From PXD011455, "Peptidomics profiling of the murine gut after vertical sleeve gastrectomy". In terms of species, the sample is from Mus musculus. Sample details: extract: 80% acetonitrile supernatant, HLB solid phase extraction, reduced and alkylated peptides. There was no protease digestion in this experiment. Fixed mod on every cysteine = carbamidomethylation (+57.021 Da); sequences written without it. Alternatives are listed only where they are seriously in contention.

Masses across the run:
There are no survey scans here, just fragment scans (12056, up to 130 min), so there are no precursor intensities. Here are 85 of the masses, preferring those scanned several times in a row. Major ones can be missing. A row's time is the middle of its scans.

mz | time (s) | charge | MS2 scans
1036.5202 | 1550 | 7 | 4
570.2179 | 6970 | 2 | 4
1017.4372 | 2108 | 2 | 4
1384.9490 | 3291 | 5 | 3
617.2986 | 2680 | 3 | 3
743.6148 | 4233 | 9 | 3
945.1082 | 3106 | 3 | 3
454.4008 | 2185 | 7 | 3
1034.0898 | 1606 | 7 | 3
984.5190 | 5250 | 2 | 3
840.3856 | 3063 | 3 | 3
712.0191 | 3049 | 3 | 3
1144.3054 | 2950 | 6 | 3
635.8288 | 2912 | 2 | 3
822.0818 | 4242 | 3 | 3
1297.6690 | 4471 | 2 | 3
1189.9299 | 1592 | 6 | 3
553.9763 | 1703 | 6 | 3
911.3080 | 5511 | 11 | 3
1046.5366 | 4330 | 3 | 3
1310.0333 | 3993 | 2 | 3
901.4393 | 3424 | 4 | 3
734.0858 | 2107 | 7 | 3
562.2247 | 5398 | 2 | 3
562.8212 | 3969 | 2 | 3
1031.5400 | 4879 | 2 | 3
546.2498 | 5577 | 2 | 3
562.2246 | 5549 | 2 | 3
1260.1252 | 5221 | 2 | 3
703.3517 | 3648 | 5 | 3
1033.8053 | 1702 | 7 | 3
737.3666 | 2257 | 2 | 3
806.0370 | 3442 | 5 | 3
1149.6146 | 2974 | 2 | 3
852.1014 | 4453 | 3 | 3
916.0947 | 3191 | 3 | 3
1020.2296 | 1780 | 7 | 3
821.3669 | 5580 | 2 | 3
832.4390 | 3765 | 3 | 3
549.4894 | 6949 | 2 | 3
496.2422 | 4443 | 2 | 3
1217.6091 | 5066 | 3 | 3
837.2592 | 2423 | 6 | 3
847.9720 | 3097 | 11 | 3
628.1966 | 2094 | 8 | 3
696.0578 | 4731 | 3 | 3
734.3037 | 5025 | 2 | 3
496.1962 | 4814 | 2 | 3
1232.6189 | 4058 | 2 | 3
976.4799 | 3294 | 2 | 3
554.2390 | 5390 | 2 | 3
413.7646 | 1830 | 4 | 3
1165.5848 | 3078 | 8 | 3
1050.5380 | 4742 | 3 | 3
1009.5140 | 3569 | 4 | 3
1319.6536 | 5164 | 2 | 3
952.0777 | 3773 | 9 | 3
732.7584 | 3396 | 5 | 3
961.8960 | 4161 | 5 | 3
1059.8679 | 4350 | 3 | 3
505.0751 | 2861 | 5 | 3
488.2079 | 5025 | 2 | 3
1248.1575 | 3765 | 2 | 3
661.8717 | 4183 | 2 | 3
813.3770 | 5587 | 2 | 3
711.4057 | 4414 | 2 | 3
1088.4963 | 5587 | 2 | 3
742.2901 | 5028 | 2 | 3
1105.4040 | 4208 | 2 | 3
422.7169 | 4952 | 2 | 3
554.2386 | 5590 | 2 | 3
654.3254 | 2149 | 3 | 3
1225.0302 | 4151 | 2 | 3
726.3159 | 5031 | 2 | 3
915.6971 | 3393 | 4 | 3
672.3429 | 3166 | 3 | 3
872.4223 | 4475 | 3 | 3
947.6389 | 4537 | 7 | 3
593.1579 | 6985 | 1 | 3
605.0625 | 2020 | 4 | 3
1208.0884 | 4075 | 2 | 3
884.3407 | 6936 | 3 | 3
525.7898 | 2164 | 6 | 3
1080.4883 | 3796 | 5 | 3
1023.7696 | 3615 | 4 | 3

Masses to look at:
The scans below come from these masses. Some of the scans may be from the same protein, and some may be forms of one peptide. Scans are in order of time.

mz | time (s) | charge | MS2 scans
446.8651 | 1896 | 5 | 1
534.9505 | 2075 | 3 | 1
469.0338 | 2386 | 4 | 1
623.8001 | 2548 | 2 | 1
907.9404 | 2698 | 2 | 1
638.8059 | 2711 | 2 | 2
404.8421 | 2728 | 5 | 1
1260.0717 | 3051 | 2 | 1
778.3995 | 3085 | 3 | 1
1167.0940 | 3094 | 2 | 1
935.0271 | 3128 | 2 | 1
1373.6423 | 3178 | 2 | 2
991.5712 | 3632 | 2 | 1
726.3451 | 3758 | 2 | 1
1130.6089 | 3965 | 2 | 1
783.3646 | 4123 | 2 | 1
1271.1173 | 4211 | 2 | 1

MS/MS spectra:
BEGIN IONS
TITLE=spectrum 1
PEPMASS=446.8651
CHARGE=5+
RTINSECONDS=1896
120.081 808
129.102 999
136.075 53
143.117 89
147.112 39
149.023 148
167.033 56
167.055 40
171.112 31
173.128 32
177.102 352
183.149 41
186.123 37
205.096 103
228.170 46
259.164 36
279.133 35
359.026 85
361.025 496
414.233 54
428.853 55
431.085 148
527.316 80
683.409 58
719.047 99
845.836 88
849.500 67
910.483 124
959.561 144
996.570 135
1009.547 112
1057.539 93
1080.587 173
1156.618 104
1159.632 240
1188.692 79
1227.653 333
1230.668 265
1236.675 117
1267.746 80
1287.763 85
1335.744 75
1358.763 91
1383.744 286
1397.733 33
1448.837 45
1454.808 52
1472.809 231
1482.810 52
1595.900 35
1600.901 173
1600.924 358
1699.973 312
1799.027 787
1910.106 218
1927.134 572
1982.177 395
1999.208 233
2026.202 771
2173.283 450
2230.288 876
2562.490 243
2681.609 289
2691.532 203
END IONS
Fragment ions:
m/z 120.081: imm(F)
m/z 136.075: imm(Y)
m/z 177.102: a2
m/z 205.096: b2
m/z 228.170: internal VK
m/z 849.500: y6
m/z 996.570: y7
m/z 1159.632: y8
m/z 1230.668: y9
m/z 1358.763: y10
m/z 1472.809: y11
m/z 1600.901: y12
m/z 1699.973: y13
m/z 1799.027: y14
m/z 1910.106: y15-NH3
m/z 1927.134: y15
m/z 2026.202: y16
m/z 2173.283: y17
m/z 2230.288: prec
Putative IDs:
1) GFVKVVKNKAYFKRYQVR 99%
Protein: Large ribosomal subunit protein uL18 (Rpl5, P47962)

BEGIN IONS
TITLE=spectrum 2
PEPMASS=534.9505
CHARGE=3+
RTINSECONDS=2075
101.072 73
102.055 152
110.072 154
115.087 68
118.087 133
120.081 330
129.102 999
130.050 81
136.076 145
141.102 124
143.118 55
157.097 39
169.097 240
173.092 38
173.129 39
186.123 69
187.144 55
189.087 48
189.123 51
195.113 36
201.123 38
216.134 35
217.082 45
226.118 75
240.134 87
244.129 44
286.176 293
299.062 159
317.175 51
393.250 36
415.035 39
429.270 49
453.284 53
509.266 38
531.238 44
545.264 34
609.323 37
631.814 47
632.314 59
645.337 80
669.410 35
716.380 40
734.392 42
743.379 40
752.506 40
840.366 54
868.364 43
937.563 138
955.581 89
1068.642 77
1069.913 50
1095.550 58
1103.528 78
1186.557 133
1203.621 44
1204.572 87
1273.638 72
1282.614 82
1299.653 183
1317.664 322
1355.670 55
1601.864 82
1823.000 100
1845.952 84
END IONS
Fragment ions:
m/z 102.055: imm(E)
m/z 118.087: y1
m/z 173.092: b3^2
m/z 189.087: a2
m/z 189.123: y2
m/z 217.082: b2
m/z 286.176: y3
m/z 531.238: b5
m/z 743.379: b15^2
m/z 1103.528: b11
m/z 1186.557: b12-H2O
m/z 1204.572: b12
m/z 1299.653: b13-H2O
m/z 1317.664: b13
Putative IDs:
1) SEKGESSGKNVTLPAV 99%
Protein: Large ribosomal subunit protein uL4 (Rpl4, Q9D8E6)

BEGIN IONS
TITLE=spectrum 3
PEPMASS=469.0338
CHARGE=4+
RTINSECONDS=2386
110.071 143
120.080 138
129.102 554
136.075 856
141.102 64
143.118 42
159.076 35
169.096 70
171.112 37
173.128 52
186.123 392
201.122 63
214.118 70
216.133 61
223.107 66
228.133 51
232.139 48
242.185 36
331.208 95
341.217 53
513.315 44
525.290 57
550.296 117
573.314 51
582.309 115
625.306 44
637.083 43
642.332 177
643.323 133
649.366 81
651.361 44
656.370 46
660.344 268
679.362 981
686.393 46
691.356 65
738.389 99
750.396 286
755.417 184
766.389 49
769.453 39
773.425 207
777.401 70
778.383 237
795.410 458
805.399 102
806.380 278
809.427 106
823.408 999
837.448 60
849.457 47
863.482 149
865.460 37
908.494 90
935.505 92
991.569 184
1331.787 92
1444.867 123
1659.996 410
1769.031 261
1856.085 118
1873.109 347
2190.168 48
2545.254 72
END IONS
Fragment ions:
m/z 110.071: imm(H)
m/z 186.123: a2
m/z 214.118: b2
m/z 232.139: y2
m/z 331.208: y3
m/z 341.217: internal LNI
m/z 525.290: y5
m/z 582.309: y6
m/z 656.370: b6
m/z 679.362: y7
m/z 750.396: y8
m/z 769.453: b7
m/z 863.482: y9
m/z 991.569: y10
m/z 1331.787: y13
m/z 1444.867: y14
m/z 1659.996: y16
m/z 1873.109: prec
Putative IDs:
1) NVSKLNILKLAPGGHVGR 99%
Protein: Large ribosomal subunit protein uL4 (Rpl4, Q9D8E6)

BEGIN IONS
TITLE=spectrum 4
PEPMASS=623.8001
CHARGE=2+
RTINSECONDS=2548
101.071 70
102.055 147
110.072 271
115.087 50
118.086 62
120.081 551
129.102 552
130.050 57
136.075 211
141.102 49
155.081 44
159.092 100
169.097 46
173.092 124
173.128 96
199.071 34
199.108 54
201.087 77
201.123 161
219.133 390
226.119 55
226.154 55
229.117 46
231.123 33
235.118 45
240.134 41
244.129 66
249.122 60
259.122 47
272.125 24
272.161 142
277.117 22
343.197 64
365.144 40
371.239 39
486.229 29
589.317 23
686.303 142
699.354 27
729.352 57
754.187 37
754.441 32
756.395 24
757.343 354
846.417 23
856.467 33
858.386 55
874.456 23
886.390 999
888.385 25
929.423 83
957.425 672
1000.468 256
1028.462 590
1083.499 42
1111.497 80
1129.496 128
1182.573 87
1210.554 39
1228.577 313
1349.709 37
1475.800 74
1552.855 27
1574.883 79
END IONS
Fragment ions:
m/z 102.055: a1
m/z 118.086: y1
m/z 130.050: b1
m/z 173.092: a2
m/z 201.087: b2
m/z 201.123: y2-H2O
m/z 219.133: y2
m/z 226.119: internal AAT-H2O
m/z 244.129: internal AAT
m/z 272.125: internal EAA
m/z 272.161: y3-H2O
m/z 343.197: y4-H2O
m/z 486.229: b4
m/z 686.303: b6
m/z 729.352: a7
m/z 757.343: b7
m/z 886.390: b8
m/z 957.425: b9
m/z 1000.468: a10
m/z 1028.462: b10
m/z 1111.497: b11-H2O
m/z 1129.496: b11
Putative IDs:
1) [+42.0106]-SAEREAAEAATV 99%
Protein: Synaptic vesicle membrane protein VAT-1 homolog (Vat1, Q62465)

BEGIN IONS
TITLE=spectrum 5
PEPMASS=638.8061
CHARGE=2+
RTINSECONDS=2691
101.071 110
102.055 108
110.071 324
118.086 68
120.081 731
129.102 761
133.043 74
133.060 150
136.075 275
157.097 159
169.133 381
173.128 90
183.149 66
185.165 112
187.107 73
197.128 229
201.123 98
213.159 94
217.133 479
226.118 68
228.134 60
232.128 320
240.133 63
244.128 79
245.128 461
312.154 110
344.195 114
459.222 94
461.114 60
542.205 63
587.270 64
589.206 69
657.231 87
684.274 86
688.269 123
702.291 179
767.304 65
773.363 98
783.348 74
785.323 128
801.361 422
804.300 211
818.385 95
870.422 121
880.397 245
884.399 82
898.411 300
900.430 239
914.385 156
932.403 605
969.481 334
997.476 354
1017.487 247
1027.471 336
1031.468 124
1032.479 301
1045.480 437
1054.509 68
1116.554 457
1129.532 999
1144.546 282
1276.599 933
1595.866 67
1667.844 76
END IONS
Fragment ions:
m/z 120.081: imm(F)
m/z 129.102: internal VG-CO
m/z 133.060: y2
m/z 157.097: internal VG
m/z 169.133: internal PV-CO
m/z 185.165: internal IV-CO
m/z 197.128: internal PV
m/z 213.159: internal IV
m/z 217.133: a2
m/z 232.128: y3
m/z 244.128: internal DK
m/z 245.128: b2
m/z 312.154: internal PVD
m/z 344.195: b3
m/z 459.222: b4
m/z 461.114: internal DDDD
m/z 542.205: internal PVDDD
m/z 657.231: internal PVDDDD
m/z 801.361: y8-NH3
m/z 804.300: b7
m/z 818.385: y8
m/z 914.385: b8-H2O
m/z 932.403: b8
m/z 1017.487: a9
m/z 1027.471: b9-H2O
m/z 1032.479: y10
m/z 1045.480: b9
m/z 1116.554: a10
m/z 1129.532: y11
m/z 1144.546: b10
m/z 1276.599: prec
Putative IDs:
1) FPVDDDDKIVGG 99%
Protein: Anionic trypsin-2 (Prss2, P07146) (or a close relative)

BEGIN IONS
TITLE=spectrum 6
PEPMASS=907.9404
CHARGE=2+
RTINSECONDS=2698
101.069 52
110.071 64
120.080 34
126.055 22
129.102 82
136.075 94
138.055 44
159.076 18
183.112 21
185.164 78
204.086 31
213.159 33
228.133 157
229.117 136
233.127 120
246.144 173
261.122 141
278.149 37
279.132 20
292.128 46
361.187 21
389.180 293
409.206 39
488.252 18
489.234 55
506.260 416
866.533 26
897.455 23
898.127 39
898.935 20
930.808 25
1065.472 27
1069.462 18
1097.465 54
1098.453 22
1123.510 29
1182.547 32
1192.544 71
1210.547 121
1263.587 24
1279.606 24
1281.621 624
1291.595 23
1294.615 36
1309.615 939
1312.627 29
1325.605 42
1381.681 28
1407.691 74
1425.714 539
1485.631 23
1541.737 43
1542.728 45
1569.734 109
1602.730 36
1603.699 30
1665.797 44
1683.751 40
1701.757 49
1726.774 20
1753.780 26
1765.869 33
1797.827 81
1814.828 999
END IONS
Fragment ions:
m/z 101.069: imm(Q)
m/z 136.075: imm(Y)
m/z 185.164: a2
m/z 213.159: b2
m/z 228.133: y2-H2O
m/z 229.117: y2-NH3
m/z 246.144: y2
m/z 389.180: internal PYQ
m/z 409.206: y3
m/z 488.252: y4-H2O
m/z 489.234: y4-NH3
m/z 506.260: y4
m/z 898.935: prec-H2O^2
m/z 1123.510: b10
m/z 1182.547: a11
m/z 1192.544: b11-H2O
m/z 1210.547: b11
m/z 1281.621: a12
m/z 1291.595: b12-H2O
m/z 1309.615: b12
m/z 1325.605: y11
m/z 1541.737: a14
m/z 1542.728: a14+i
m/z 1569.734: b14
m/z 1602.730: y14
Putative IDs:
1) IVGGYTCRESSVPYQV 99%
Protein: Anionic trypsin-2 (Prss2, P07146)

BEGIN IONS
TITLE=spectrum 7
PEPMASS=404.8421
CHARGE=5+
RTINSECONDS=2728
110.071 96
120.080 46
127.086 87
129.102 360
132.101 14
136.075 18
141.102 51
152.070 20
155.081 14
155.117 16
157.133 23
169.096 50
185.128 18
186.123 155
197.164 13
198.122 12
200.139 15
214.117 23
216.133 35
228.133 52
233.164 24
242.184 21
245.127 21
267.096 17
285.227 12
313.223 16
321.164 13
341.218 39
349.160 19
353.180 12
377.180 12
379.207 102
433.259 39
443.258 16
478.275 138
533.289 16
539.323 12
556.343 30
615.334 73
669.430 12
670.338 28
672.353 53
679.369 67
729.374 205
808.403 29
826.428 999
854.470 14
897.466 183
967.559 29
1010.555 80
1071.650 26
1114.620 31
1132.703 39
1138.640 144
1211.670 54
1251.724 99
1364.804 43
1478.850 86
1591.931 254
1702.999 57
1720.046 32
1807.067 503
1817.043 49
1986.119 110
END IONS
Compared with scan 3, this peptide measures about 147.07 Da heavier. The peaks in common include that scan's b2. Moved by the same mass: scan 3's y2 to 379.207 (y3 here), y3 to 478.275 (y4 here), y5 to 672.353 (y6 here), y6 to 729.374 (y7 here), y7 to 826.428 (y8 here).
Fragment ions:
m/z 110.071: imm(H)
m/z 120.080: imm(F)
m/z 127.086: internal PG-CO
m/z 141.102: internal AP-CO
m/z 155.081: internal PG
m/z 157.133: internal LA-CO
m/z 169.096: internal AP
m/z 185.128: internal LA
m/z 186.123: a2
m/z 198.122: internal SK-H2O
m/z 200.139: internal LN-CO
m/z 214.117: b2
m/z 216.133: internal SK
m/z 228.133: internal LN
m/z 242.184: internal KL
m/z 313.223: internal KLA
m/z 341.218: internal LNI
m/z 349.160: internal PGGH
m/z 379.207: y3
m/z 433.259: b8-NH3^2
m/z 443.258: internal SKLN
m/z 478.275: y4
m/z 615.334: y5
m/z 672.353: y6
m/z 729.374: y7
m/z 826.428: y8
m/z 897.466: y9
m/z 1010.555: y10
m/z 1138.640: y11
m/z 1251.724: y12
m/z 1364.804: y13
m/z 1478.850: y14
m/z 1591.931: y15
m/z 1702.999: y16-NH3
m/z 1720.046: y16
m/z 1807.067: y17
Putative IDs:
1) NVSKLNILKLAPGGHVGRF 99%
Protein: Large ribosomal subunit protein uL4 (Rpl4, Q9D8E6)

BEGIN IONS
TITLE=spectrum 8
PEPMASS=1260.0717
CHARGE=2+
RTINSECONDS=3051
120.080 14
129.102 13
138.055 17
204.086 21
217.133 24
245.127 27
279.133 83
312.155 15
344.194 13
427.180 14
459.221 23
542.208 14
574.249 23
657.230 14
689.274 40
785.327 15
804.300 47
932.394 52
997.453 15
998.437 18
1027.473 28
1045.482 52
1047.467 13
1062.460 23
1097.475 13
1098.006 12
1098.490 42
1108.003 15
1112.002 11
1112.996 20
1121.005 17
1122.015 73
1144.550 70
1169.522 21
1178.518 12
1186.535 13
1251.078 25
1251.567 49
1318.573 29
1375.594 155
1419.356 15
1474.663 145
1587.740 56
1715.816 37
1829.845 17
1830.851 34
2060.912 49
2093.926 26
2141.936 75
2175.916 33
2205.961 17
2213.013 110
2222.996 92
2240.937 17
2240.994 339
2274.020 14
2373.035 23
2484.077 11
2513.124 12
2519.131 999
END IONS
Compared with scan 5, the neutral mass is about 1242.53 Da heavier. Shared peaks include scan 5's b2, b3, b4, b7, b8, b9 and b10. Moved by the same mass: scan 5's y2 to 1375.594 (y12 here), y3 to 1474.663 (y13 here), y8 to 2060.912 (y18 here).
Fragment ions:
m/z 120.080: imm(F)
m/z 217.133: a2
m/z 245.127: b2
m/z 279.133: y2
m/z 312.155: internal PVD
m/z 344.194: b3
m/z 427.180: internal PVDD
m/z 459.221: b4
m/z 542.208: internal PVDDD
m/z 574.249: b5
m/z 657.230: internal PVDDDD
m/z 689.274: b6
m/z 804.300: b7
m/z 932.394: b8
m/z 1027.473: b9-H2O
m/z 1045.482: b9
m/z 1062.460: b19-H2O^2
m/z 1098.490: y9
m/z 1112.002: b20-H2O^2
m/z 1121.005: b20^2
m/z 1144.550: b10
m/z 1169.522: b21^2
m/z 1186.535: y21^2
m/z 1251.078: prec-H2O^2
m/z 1251.567: prec-NH3^2
m/z 1318.573: y11
m/z 1375.594: y12
m/z 1474.663: y13
m/z 1587.740: y14
m/z 1715.816: y15
m/z 1830.851: y16
m/z 2060.912: y18
m/z 2141.936: b19
m/z 2175.916: y19
m/z 2213.013: a20
m/z 2222.996: b20-H2O
m/z 2240.994: b20
m/z 2519.131: prec
Putative IDs:
1) FPVDDDDKIVGGYTCRESSVPY 99%
Protein: Anionic trypsin-2 (Prss2, P07146)

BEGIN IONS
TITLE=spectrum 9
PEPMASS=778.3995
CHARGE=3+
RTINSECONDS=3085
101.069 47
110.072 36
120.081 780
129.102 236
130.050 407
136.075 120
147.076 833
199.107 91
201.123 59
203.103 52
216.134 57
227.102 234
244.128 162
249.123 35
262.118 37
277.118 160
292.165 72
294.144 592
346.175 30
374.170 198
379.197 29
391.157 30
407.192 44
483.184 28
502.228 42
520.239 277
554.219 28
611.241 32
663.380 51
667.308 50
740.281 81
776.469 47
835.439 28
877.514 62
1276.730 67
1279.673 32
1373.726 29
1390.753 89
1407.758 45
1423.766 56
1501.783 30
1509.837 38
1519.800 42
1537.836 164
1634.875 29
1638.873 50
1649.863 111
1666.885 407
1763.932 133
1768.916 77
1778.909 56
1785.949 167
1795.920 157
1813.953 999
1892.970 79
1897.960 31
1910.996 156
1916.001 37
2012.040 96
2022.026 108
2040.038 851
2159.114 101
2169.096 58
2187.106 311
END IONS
Fragment ions:
m/z 120.081: imm(F)
m/z 130.050: y1-NH3
m/z 136.075: imm(Y)
m/z 147.076: y1
m/z 199.107: internal PE-CO
m/z 216.134: a3
m/z 227.102: internal PE
m/z 244.128: b3
m/z 262.118: internal NF
m/z 277.118: y2-NH3
m/z 292.165: internal YK
m/z 294.144: y2
m/z 374.170: internal EFP
m/z 379.197: a4
m/z 391.157: internal NFE
m/z 407.192: b4
m/z 502.228: y4-H2O
m/z 520.239: y4
m/z 663.380: b6
m/z 667.308: y5
m/z 776.469: b7
m/z 877.514: b8
m/z 1276.730: b12
m/z 1509.837: a14
m/z 1537.836: b14
m/z 1638.873: a15
m/z 1649.863: b15-NH3
m/z 1666.885: b15
m/z 1785.949: a16
m/z 1795.920: b16-H2O
m/z 1813.953: b16
m/z 1910.996: b17
m/z 2012.040: a18
m/z 2022.026: b18-H2O
m/z 2040.038: b18
m/z 2159.114: a19
m/z 2169.096: b19-H2O
m/z 2187.106: b19
Putative IDs:
1) SGVYKKLTGKDVNFEFPEFQ 99%
Protein: Small ribosomal subunit protein eS7 (Rps7, P62082)

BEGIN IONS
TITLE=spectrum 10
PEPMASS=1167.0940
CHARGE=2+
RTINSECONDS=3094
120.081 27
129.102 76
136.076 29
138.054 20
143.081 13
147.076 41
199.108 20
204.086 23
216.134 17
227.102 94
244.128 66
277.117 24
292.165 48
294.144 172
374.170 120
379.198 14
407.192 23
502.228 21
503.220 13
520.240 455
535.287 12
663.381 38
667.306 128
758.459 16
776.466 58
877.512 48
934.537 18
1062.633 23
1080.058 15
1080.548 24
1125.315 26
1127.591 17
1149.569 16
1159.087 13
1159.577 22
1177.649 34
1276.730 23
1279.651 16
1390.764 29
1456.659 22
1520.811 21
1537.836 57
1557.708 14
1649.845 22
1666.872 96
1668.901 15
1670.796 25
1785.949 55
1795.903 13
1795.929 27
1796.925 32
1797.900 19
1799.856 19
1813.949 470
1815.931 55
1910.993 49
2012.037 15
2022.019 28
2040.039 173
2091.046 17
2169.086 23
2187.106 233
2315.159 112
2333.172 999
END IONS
The same neutral mass as scan 9, at another charge and at about the same time. Recurring here: scan 9's b16, b17, b18, b19, y1, y2, y4 and y5.
Fragment ions:
m/z 120.081: imm(F)
m/z 136.076: imm(Y)
m/z 147.076: y1
m/z 199.108: internal PE-CO
m/z 216.134: a3
m/z 227.102: internal PE
m/z 244.128: b3
m/z 277.117: y2-NH3
m/z 292.165: internal YK
m/z 294.144: y2
m/z 374.170: internal EFP
m/z 379.198: a4
m/z 407.192: b4
m/z 502.228: y4-H2O
m/z 520.240: y4
m/z 535.287: b5
m/z 663.381: b6
m/z 667.306: y5
m/z 758.459: b7-H2O
m/z 776.466: b7
m/z 877.512: b8
m/z 934.537: b9
m/z 1062.633: b10
m/z 1177.649: b11
m/z 1276.730: b12
m/z 1390.764: b13
m/z 1456.659: y12
m/z 1520.811: b14-NH3
m/z 1537.836: b14
m/z 1557.708: y13
m/z 1649.845: b15-NH3
m/z 1666.872: b15
m/z 1670.796: y14
m/z 1785.949: a16
m/z 1795.929: b16-H2O
m/z 1796.925: b16-NH3
m/z 1813.949: b16
m/z 1910.993: b17
m/z 2012.037: a18
m/z 2022.019: b18-H2O
m/z 2040.039: b18
m/z 2169.086: b19-H2O
m/z 2187.106: b19
m/z 2333.172: prec
Putative IDs:
1) SGVYKKLTGKDVNFEFPEFQ 99%
Protein: Small ribosomal subunit protein eS7 (Rps7, P62082)

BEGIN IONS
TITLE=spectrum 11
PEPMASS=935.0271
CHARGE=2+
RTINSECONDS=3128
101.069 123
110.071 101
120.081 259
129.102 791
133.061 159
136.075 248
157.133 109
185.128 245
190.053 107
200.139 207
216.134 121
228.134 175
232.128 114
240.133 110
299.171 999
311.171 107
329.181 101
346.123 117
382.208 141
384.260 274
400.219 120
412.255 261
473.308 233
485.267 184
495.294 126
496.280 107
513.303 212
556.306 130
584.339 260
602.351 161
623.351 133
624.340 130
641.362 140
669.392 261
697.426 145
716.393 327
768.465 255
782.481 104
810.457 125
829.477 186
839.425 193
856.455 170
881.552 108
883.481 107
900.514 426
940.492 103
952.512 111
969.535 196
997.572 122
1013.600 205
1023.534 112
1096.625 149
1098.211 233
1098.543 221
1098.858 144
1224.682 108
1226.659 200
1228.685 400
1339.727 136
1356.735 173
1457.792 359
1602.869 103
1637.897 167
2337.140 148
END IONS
Fragment ions:
m/z 101.069: imm(Q)
m/z 133.061: y1
m/z 157.133: a2
m/z 185.128: b2
m/z 200.139: internal NL-CO
m/z 228.134: internal NL
m/z 232.128: y2
m/z 299.171: b3
m/z 311.171: internal NLT-H2O
m/z 329.181: internal NLT
m/z 384.260: a4
m/z 400.219: internal ANLT
m/z 412.255: b4
m/z 473.308: y4
m/z 495.294: b5-H2O
m/z 496.280: b5-NH3
m/z 513.303: b5
m/z 584.339: y5-H2O
m/z 602.351: y5
m/z 623.351: b6-H2O
m/z 624.340: b6-NH3
m/z 641.362: b6
m/z 716.393: y6
m/z 810.457: b15-H2O^2
m/z 829.477: y7
m/z 839.425: b8-NH3
m/z 856.455: b8
m/z 883.481: y8-NH3
m/z 900.514: y8
m/z 952.512: b9-NH3
m/z 969.535: b9
m/z 1013.600: y9
m/z 1023.534: b10-NH3
m/z 1228.685: y11
m/z 1339.727: y12-NH3
m/z 1356.735: y12
m/z 1457.792: y13
Putative IDs:
1) LANLTQSQIALNEKLVN 99%
Protein: Eukaryotic translation initiation factor 3 subunit F (Eif3f, Q9DCH4)

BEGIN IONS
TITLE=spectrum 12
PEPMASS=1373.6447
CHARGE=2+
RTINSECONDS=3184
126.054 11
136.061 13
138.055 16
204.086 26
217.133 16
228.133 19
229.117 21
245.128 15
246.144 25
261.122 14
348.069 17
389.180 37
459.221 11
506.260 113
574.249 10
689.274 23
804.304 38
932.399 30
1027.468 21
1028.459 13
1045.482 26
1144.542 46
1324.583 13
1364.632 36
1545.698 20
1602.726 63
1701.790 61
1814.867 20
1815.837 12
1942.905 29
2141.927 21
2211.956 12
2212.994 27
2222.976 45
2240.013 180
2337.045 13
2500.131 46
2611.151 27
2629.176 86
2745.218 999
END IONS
Relative to scan 8, the neutral mass is about 227.15 Da heavier. Shared peaks include scan 8's b4, b5, b6, b7, b8, b9, b10 and b19. Shifted by that mass: scan 8's y11 to 1545.698 (y13 here), y12 to 1602.726 (y14 here), y13 to 1701.790 (y15 here), y14 to 1814.867 (y16 here).
Fragment ions:
m/z 217.133: a2
m/z 228.133: y2-H2O
m/z 229.117: y2-NH3
m/z 245.128: b2
m/z 246.144: y2
m/z 389.180: internal PYQ
m/z 459.221: b4
m/z 506.260: y4
m/z 574.249: b5
m/z 689.274: b6
m/z 804.304: b7
m/z 932.399: b8
m/z 1027.468: b9-H2O
m/z 1028.459: b9-NH3
m/z 1045.482: b9
m/z 1144.542: b10
m/z 1364.632: prec-H2O^2
m/z 1545.698: y13
m/z 1602.726: y14
m/z 1701.790: y15
m/z 1814.867: y16
m/z 2141.927: b19
m/z 2222.976: b20-H2O
m/z 2611.151: b23-H2O
m/z 2629.176: b23
Putative IDs:
1) FPVDDDDKIVGGYTCRESSVPYQV 98%
Protein: Anionic trypsin-2 (Prss2, P07146)

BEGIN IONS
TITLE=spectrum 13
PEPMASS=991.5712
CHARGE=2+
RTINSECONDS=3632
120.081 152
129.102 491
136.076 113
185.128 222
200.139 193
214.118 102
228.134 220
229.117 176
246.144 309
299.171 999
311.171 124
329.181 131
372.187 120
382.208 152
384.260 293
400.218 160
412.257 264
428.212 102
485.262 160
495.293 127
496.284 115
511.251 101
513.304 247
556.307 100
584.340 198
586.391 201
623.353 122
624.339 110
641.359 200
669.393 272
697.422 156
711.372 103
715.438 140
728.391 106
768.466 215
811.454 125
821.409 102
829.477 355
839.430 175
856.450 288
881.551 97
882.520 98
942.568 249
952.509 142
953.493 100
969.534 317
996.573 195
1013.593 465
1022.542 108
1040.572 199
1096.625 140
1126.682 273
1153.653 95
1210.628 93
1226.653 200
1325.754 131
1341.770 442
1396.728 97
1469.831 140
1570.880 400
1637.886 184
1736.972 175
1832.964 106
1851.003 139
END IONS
Compared with scan 11, the neutral mass is about 113.09 Da heavier. The peaks in common include that scan's b2, b3, b4, b5, b6, b8 and b9. Moved by the same mass: that scan's y1 to 246.144 (y2 here), y4 to 586.391 (y5 here), y5 to 715.438 (y6 here), y6 to 829.477 (y7 here), y7 to 942.568 (y8 here).
Fragment ions:
m/z 185.128: b2
m/z 214.118: internal VN
m/z 228.134: y2-H2O
m/z 229.117: y2-NH3
m/z 246.144: y2
m/z 299.171: b3
m/z 311.171: internal NLT-H2O
m/z 329.181: internal NLT
m/z 372.187: internal NEK
m/z 384.260: a4
m/z 400.218: internal ANLT
m/z 412.257: b4
m/z 428.212: internal ALNE
m/z 495.293: b5-H2O
m/z 513.304: b5
m/z 586.391: y5
m/z 623.353: b6-H2O
m/z 624.339: b6-NH3
m/z 641.359: b6
m/z 697.422: y6-H2O
m/z 711.372: b7-NH3
m/z 715.438: y6
m/z 728.391: b7
m/z 829.477: y7
m/z 839.430: b8-NH3
m/z 856.450: b8
m/z 942.568: y8
m/z 952.509: b9-NH3
m/z 969.534: b9
m/z 996.573: y9-NH3
m/z 1013.593: y9
m/z 1040.572: b10
m/z 1126.682: y10
m/z 1153.653: b11
m/z 1341.770: y12
m/z 1396.728: b13
m/z 1469.831: y13
m/z 1570.880: y14
m/z 1736.972: b16
Putative IDs:
1) LANLTQSQIALNEKLVNL 99%
Protein: Eukaryotic translation initiation factor 3 subunit F (Eif3f, Q9DCH4)

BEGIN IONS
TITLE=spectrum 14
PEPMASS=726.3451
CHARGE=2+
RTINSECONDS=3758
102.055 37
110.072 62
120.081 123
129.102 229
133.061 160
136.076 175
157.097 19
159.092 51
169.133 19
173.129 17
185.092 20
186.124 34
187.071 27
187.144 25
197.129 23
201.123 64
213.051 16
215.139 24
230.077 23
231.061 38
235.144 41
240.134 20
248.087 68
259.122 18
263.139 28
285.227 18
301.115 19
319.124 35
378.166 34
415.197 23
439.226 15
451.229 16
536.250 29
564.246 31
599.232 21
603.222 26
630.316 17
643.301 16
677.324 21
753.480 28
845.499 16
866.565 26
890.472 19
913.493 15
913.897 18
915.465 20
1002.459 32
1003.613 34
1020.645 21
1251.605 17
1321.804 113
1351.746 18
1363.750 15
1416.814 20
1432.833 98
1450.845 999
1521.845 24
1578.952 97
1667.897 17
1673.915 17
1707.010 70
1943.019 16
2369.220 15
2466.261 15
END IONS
Fragment ions:
m/z 133.061: y1
m/z 136.076: imm(Y)
m/z 159.092: imm(W)
m/z 230.077: y2-H2O
m/z 231.061: y2-NH3
m/z 235.144: a2
m/z 248.087: y2
m/z 263.139: b2
m/z 301.115: y3-H2O
m/z 319.124: y3
m/z 378.166: b3
m/z 415.197: internal DWI
m/z 536.250: a4
m/z 564.246: b4
m/z 677.324: b5
m/z 1002.459: b8-H2O
Putative IDs:
1) YVDWIQNTIADN 99%
Protein: Anionic trypsin-2 (Prss2, P07146)

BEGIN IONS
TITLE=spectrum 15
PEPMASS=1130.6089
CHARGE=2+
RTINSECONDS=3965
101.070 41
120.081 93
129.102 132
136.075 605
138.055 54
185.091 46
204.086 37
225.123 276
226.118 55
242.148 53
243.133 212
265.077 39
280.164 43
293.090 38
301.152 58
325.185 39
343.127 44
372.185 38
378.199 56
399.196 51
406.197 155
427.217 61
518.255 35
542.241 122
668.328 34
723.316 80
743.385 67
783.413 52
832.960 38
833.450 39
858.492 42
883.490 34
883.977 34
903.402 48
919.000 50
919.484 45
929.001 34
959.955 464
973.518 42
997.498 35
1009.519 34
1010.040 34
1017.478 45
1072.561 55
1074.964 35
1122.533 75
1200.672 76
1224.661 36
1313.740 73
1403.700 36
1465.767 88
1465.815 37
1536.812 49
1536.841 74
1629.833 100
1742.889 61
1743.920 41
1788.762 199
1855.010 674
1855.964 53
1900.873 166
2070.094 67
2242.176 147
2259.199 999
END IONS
Fragment ions:
m/z 101.070: imm(Q)
m/z 136.075: imm(Y)
m/z 225.123: b2-H2O
m/z 243.133: b2
m/z 301.152: y3-H2O
m/z 372.185: y4-H2O
m/z 378.199: a3
m/z 406.197: b3
m/z 427.217: internal PSLE
m/z 518.255: y5
m/z 542.241: internal PSLED
m/z 858.492: y8
m/z 919.000: y17-H2O^2
m/z 919.484: y17-NH3^2
m/z 973.518: y9
m/z 1009.519: y18^2
m/z 1200.672: y11
m/z 1629.833: b14
m/z 1855.010: y17
m/z 2070.094: b18
Putative IDs:
1) [+42.0106]-SLYPSLEDLKVDKVIQAQTA 90%
Protein: Syntenin-1 (Sdcbp, O08992)

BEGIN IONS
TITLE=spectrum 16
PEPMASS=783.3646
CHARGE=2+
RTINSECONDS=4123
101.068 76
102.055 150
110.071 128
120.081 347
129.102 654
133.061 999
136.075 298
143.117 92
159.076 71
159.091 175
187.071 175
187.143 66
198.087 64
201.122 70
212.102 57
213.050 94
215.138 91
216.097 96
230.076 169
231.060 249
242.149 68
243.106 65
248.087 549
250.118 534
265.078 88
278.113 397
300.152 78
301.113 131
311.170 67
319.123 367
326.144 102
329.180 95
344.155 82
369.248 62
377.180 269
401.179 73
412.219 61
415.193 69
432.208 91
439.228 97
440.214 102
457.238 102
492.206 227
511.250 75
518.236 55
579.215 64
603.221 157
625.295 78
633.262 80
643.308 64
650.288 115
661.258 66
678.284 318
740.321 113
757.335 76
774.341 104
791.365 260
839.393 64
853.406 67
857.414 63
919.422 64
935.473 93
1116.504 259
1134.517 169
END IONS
Relative to scan 14, the neutral mass is about 114.04 Da heavier. The peaks in common include that scan's y1, y2 and y3. Shifted by that mass: that scan's b2 to 377.180 (b3 here), b3 to 492.206 (b4 here), b4 to 678.284 (b5 here), b5 to 791.365 (b6 here).
Fragment ions:
m/z 133.061: y1
m/z 136.075: imm(Y)
m/z 159.076: internal AD-CO
m/z 159.091: imm(W)
m/z 187.071: internal AD
m/z 187.143: internal TI-CO
m/z 198.087: internal NT-H2O
m/z 215.138: internal TI
m/z 216.097: internal NT
m/z 230.076: y2-H2O
m/z 231.060: y2-NH3
m/z 242.149: internal IQ
m/z 243.106: internal QN
m/z 248.087: y2
m/z 250.118: a2
m/z 278.113: b2
m/z 300.152: internal IAD
m/z 301.113: y3-H2O
m/z 311.170: internal NTI-H2O
m/z 319.123: y3
m/z 326.144: internal QNT-H2O
m/z 329.180: internal NTI
m/z 344.155: internal QNT
m/z 377.180: b3
m/z 401.179: internal VDW
m/z 415.193: internal DWI
m/z 432.208: y4
m/z 457.238: internal IQNT
m/z 492.206: b4
m/z 650.288: a5
m/z 661.258: b5-NH3
m/z 678.284: b5
m/z 774.341: b6-NH3
m/z 791.365: b6
m/z 919.422: b7
m/z 1116.504: b9-H2O
m/z 1134.517: b9
Putative IDs:
1) NYVDWIQNTIADN 99%
Protein: Anionic trypsin-2 (Prss2, P07146)

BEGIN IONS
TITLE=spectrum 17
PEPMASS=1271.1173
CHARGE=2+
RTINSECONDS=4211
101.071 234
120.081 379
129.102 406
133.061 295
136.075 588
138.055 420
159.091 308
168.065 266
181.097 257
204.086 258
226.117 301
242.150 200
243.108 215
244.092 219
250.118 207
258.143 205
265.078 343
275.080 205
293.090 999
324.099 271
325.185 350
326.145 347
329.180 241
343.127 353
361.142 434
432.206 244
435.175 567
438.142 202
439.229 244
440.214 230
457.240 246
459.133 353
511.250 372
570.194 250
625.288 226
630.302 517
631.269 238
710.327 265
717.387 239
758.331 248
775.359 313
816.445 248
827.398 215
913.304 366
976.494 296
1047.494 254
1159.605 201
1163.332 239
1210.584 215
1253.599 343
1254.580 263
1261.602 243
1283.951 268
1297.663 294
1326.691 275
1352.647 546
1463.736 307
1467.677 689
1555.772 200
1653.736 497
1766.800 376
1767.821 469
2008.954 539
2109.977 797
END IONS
Relative to scan 16, the neutral mass is about 975.51 Da heavier. Recurring here: that scan's y1 and y4. Shifted by that mass: scan 16's b2 to 1253.599 (b11 here).
Fragment ions:
m/z 101.071: imm(Q)
m/z 133.061: y1
m/z 136.075: imm(Y)
m/z 159.091: imm(W)
m/z 226.117: b3
m/z 325.185: b4
m/z 329.180: internal NTI
m/z 432.206: y4
m/z 438.142: internal CNY
m/z 457.240: internal IQNT
m/z 717.387: b7
m/z 758.331: y7-NH3
m/z 775.359: y7
m/z 827.398: b14^2
m/z 976.494: b9
m/z 1253.599: b11
m/z 1352.647: b12
m/z 1467.677: b13
m/z 2008.954: b17
m/z 2109.977: b18
Putative IDs:
1) APGVYTKVCNYVDWIQNTIADN 90%
Protein: Anionic trypsin-2 (Prss2, P07146)

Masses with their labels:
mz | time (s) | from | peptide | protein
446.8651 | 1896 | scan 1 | GFVKVVKNKAYFKRYQVR | Rpl5
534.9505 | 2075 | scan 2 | SEKGESSGKNVTLPAV | Rpl4
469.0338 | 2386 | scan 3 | NVSKLNILKLAPGGHVGR | Rpl4
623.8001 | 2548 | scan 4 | [+42.0106]-SAEREAAEAATV | Vat1
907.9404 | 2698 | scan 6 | IVGGYTCRESSVPYQV | Prss2
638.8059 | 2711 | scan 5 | FPVDDDDKIVGG | Prss2 (or a close relative)
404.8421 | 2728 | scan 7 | NVSKLNILKLAPGGHVGRF | Rpl4
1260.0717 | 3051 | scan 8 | FPVDDDDKIVGGYTCRESSVPY | Prss2
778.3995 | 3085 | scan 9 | SGVYKKLTGKDVNFEFPEFQ | Rps7
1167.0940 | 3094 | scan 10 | SGVYKKLTGKDVNFEFPEFQ | Rps7
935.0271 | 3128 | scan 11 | LANLTQSQIALNEKLVN | Eif3f
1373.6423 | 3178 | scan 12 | FPVDDDDKIVGGYTCRESSVPYQV | Prss2
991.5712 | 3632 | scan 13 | LANLTQSQIALNEKLVNL | Eif3f
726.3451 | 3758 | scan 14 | YVDWIQNTIADN | Prss2
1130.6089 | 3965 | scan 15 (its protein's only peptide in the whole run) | [+42.0106]-SLYPSLEDLKVDKVIQAQTA | Sdcbp (rests on one peptide)
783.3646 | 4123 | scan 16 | NYVDWIQNTIADN | Prss2
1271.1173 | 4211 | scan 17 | APGVYTKVCNYVDWIQNTIADN | Prss2

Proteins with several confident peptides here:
- Scans 2, 3 and 7: 3 peptides of Large ribosomal subunit protein uL4 (Rpl4, Q9D8E6). These scans cover residues 12-27 and 231-249 of its 419 residues.
- Scans 5, 6, 8, 12, 14, 16 and 17: 7 peptides of Anionic trypsin-2 (Prss2, P07146). These scans cover residues 16-39 and 225-246 of its 246 residues. 1 of the peptides could also come from a close relative.
- Scans 11 and 13: 2 peptides of Eukaryotic translation initiation factor 3 subunit F (Eif3f, Q9DCH4). These scans cover residues 344-361 of its 361 residues.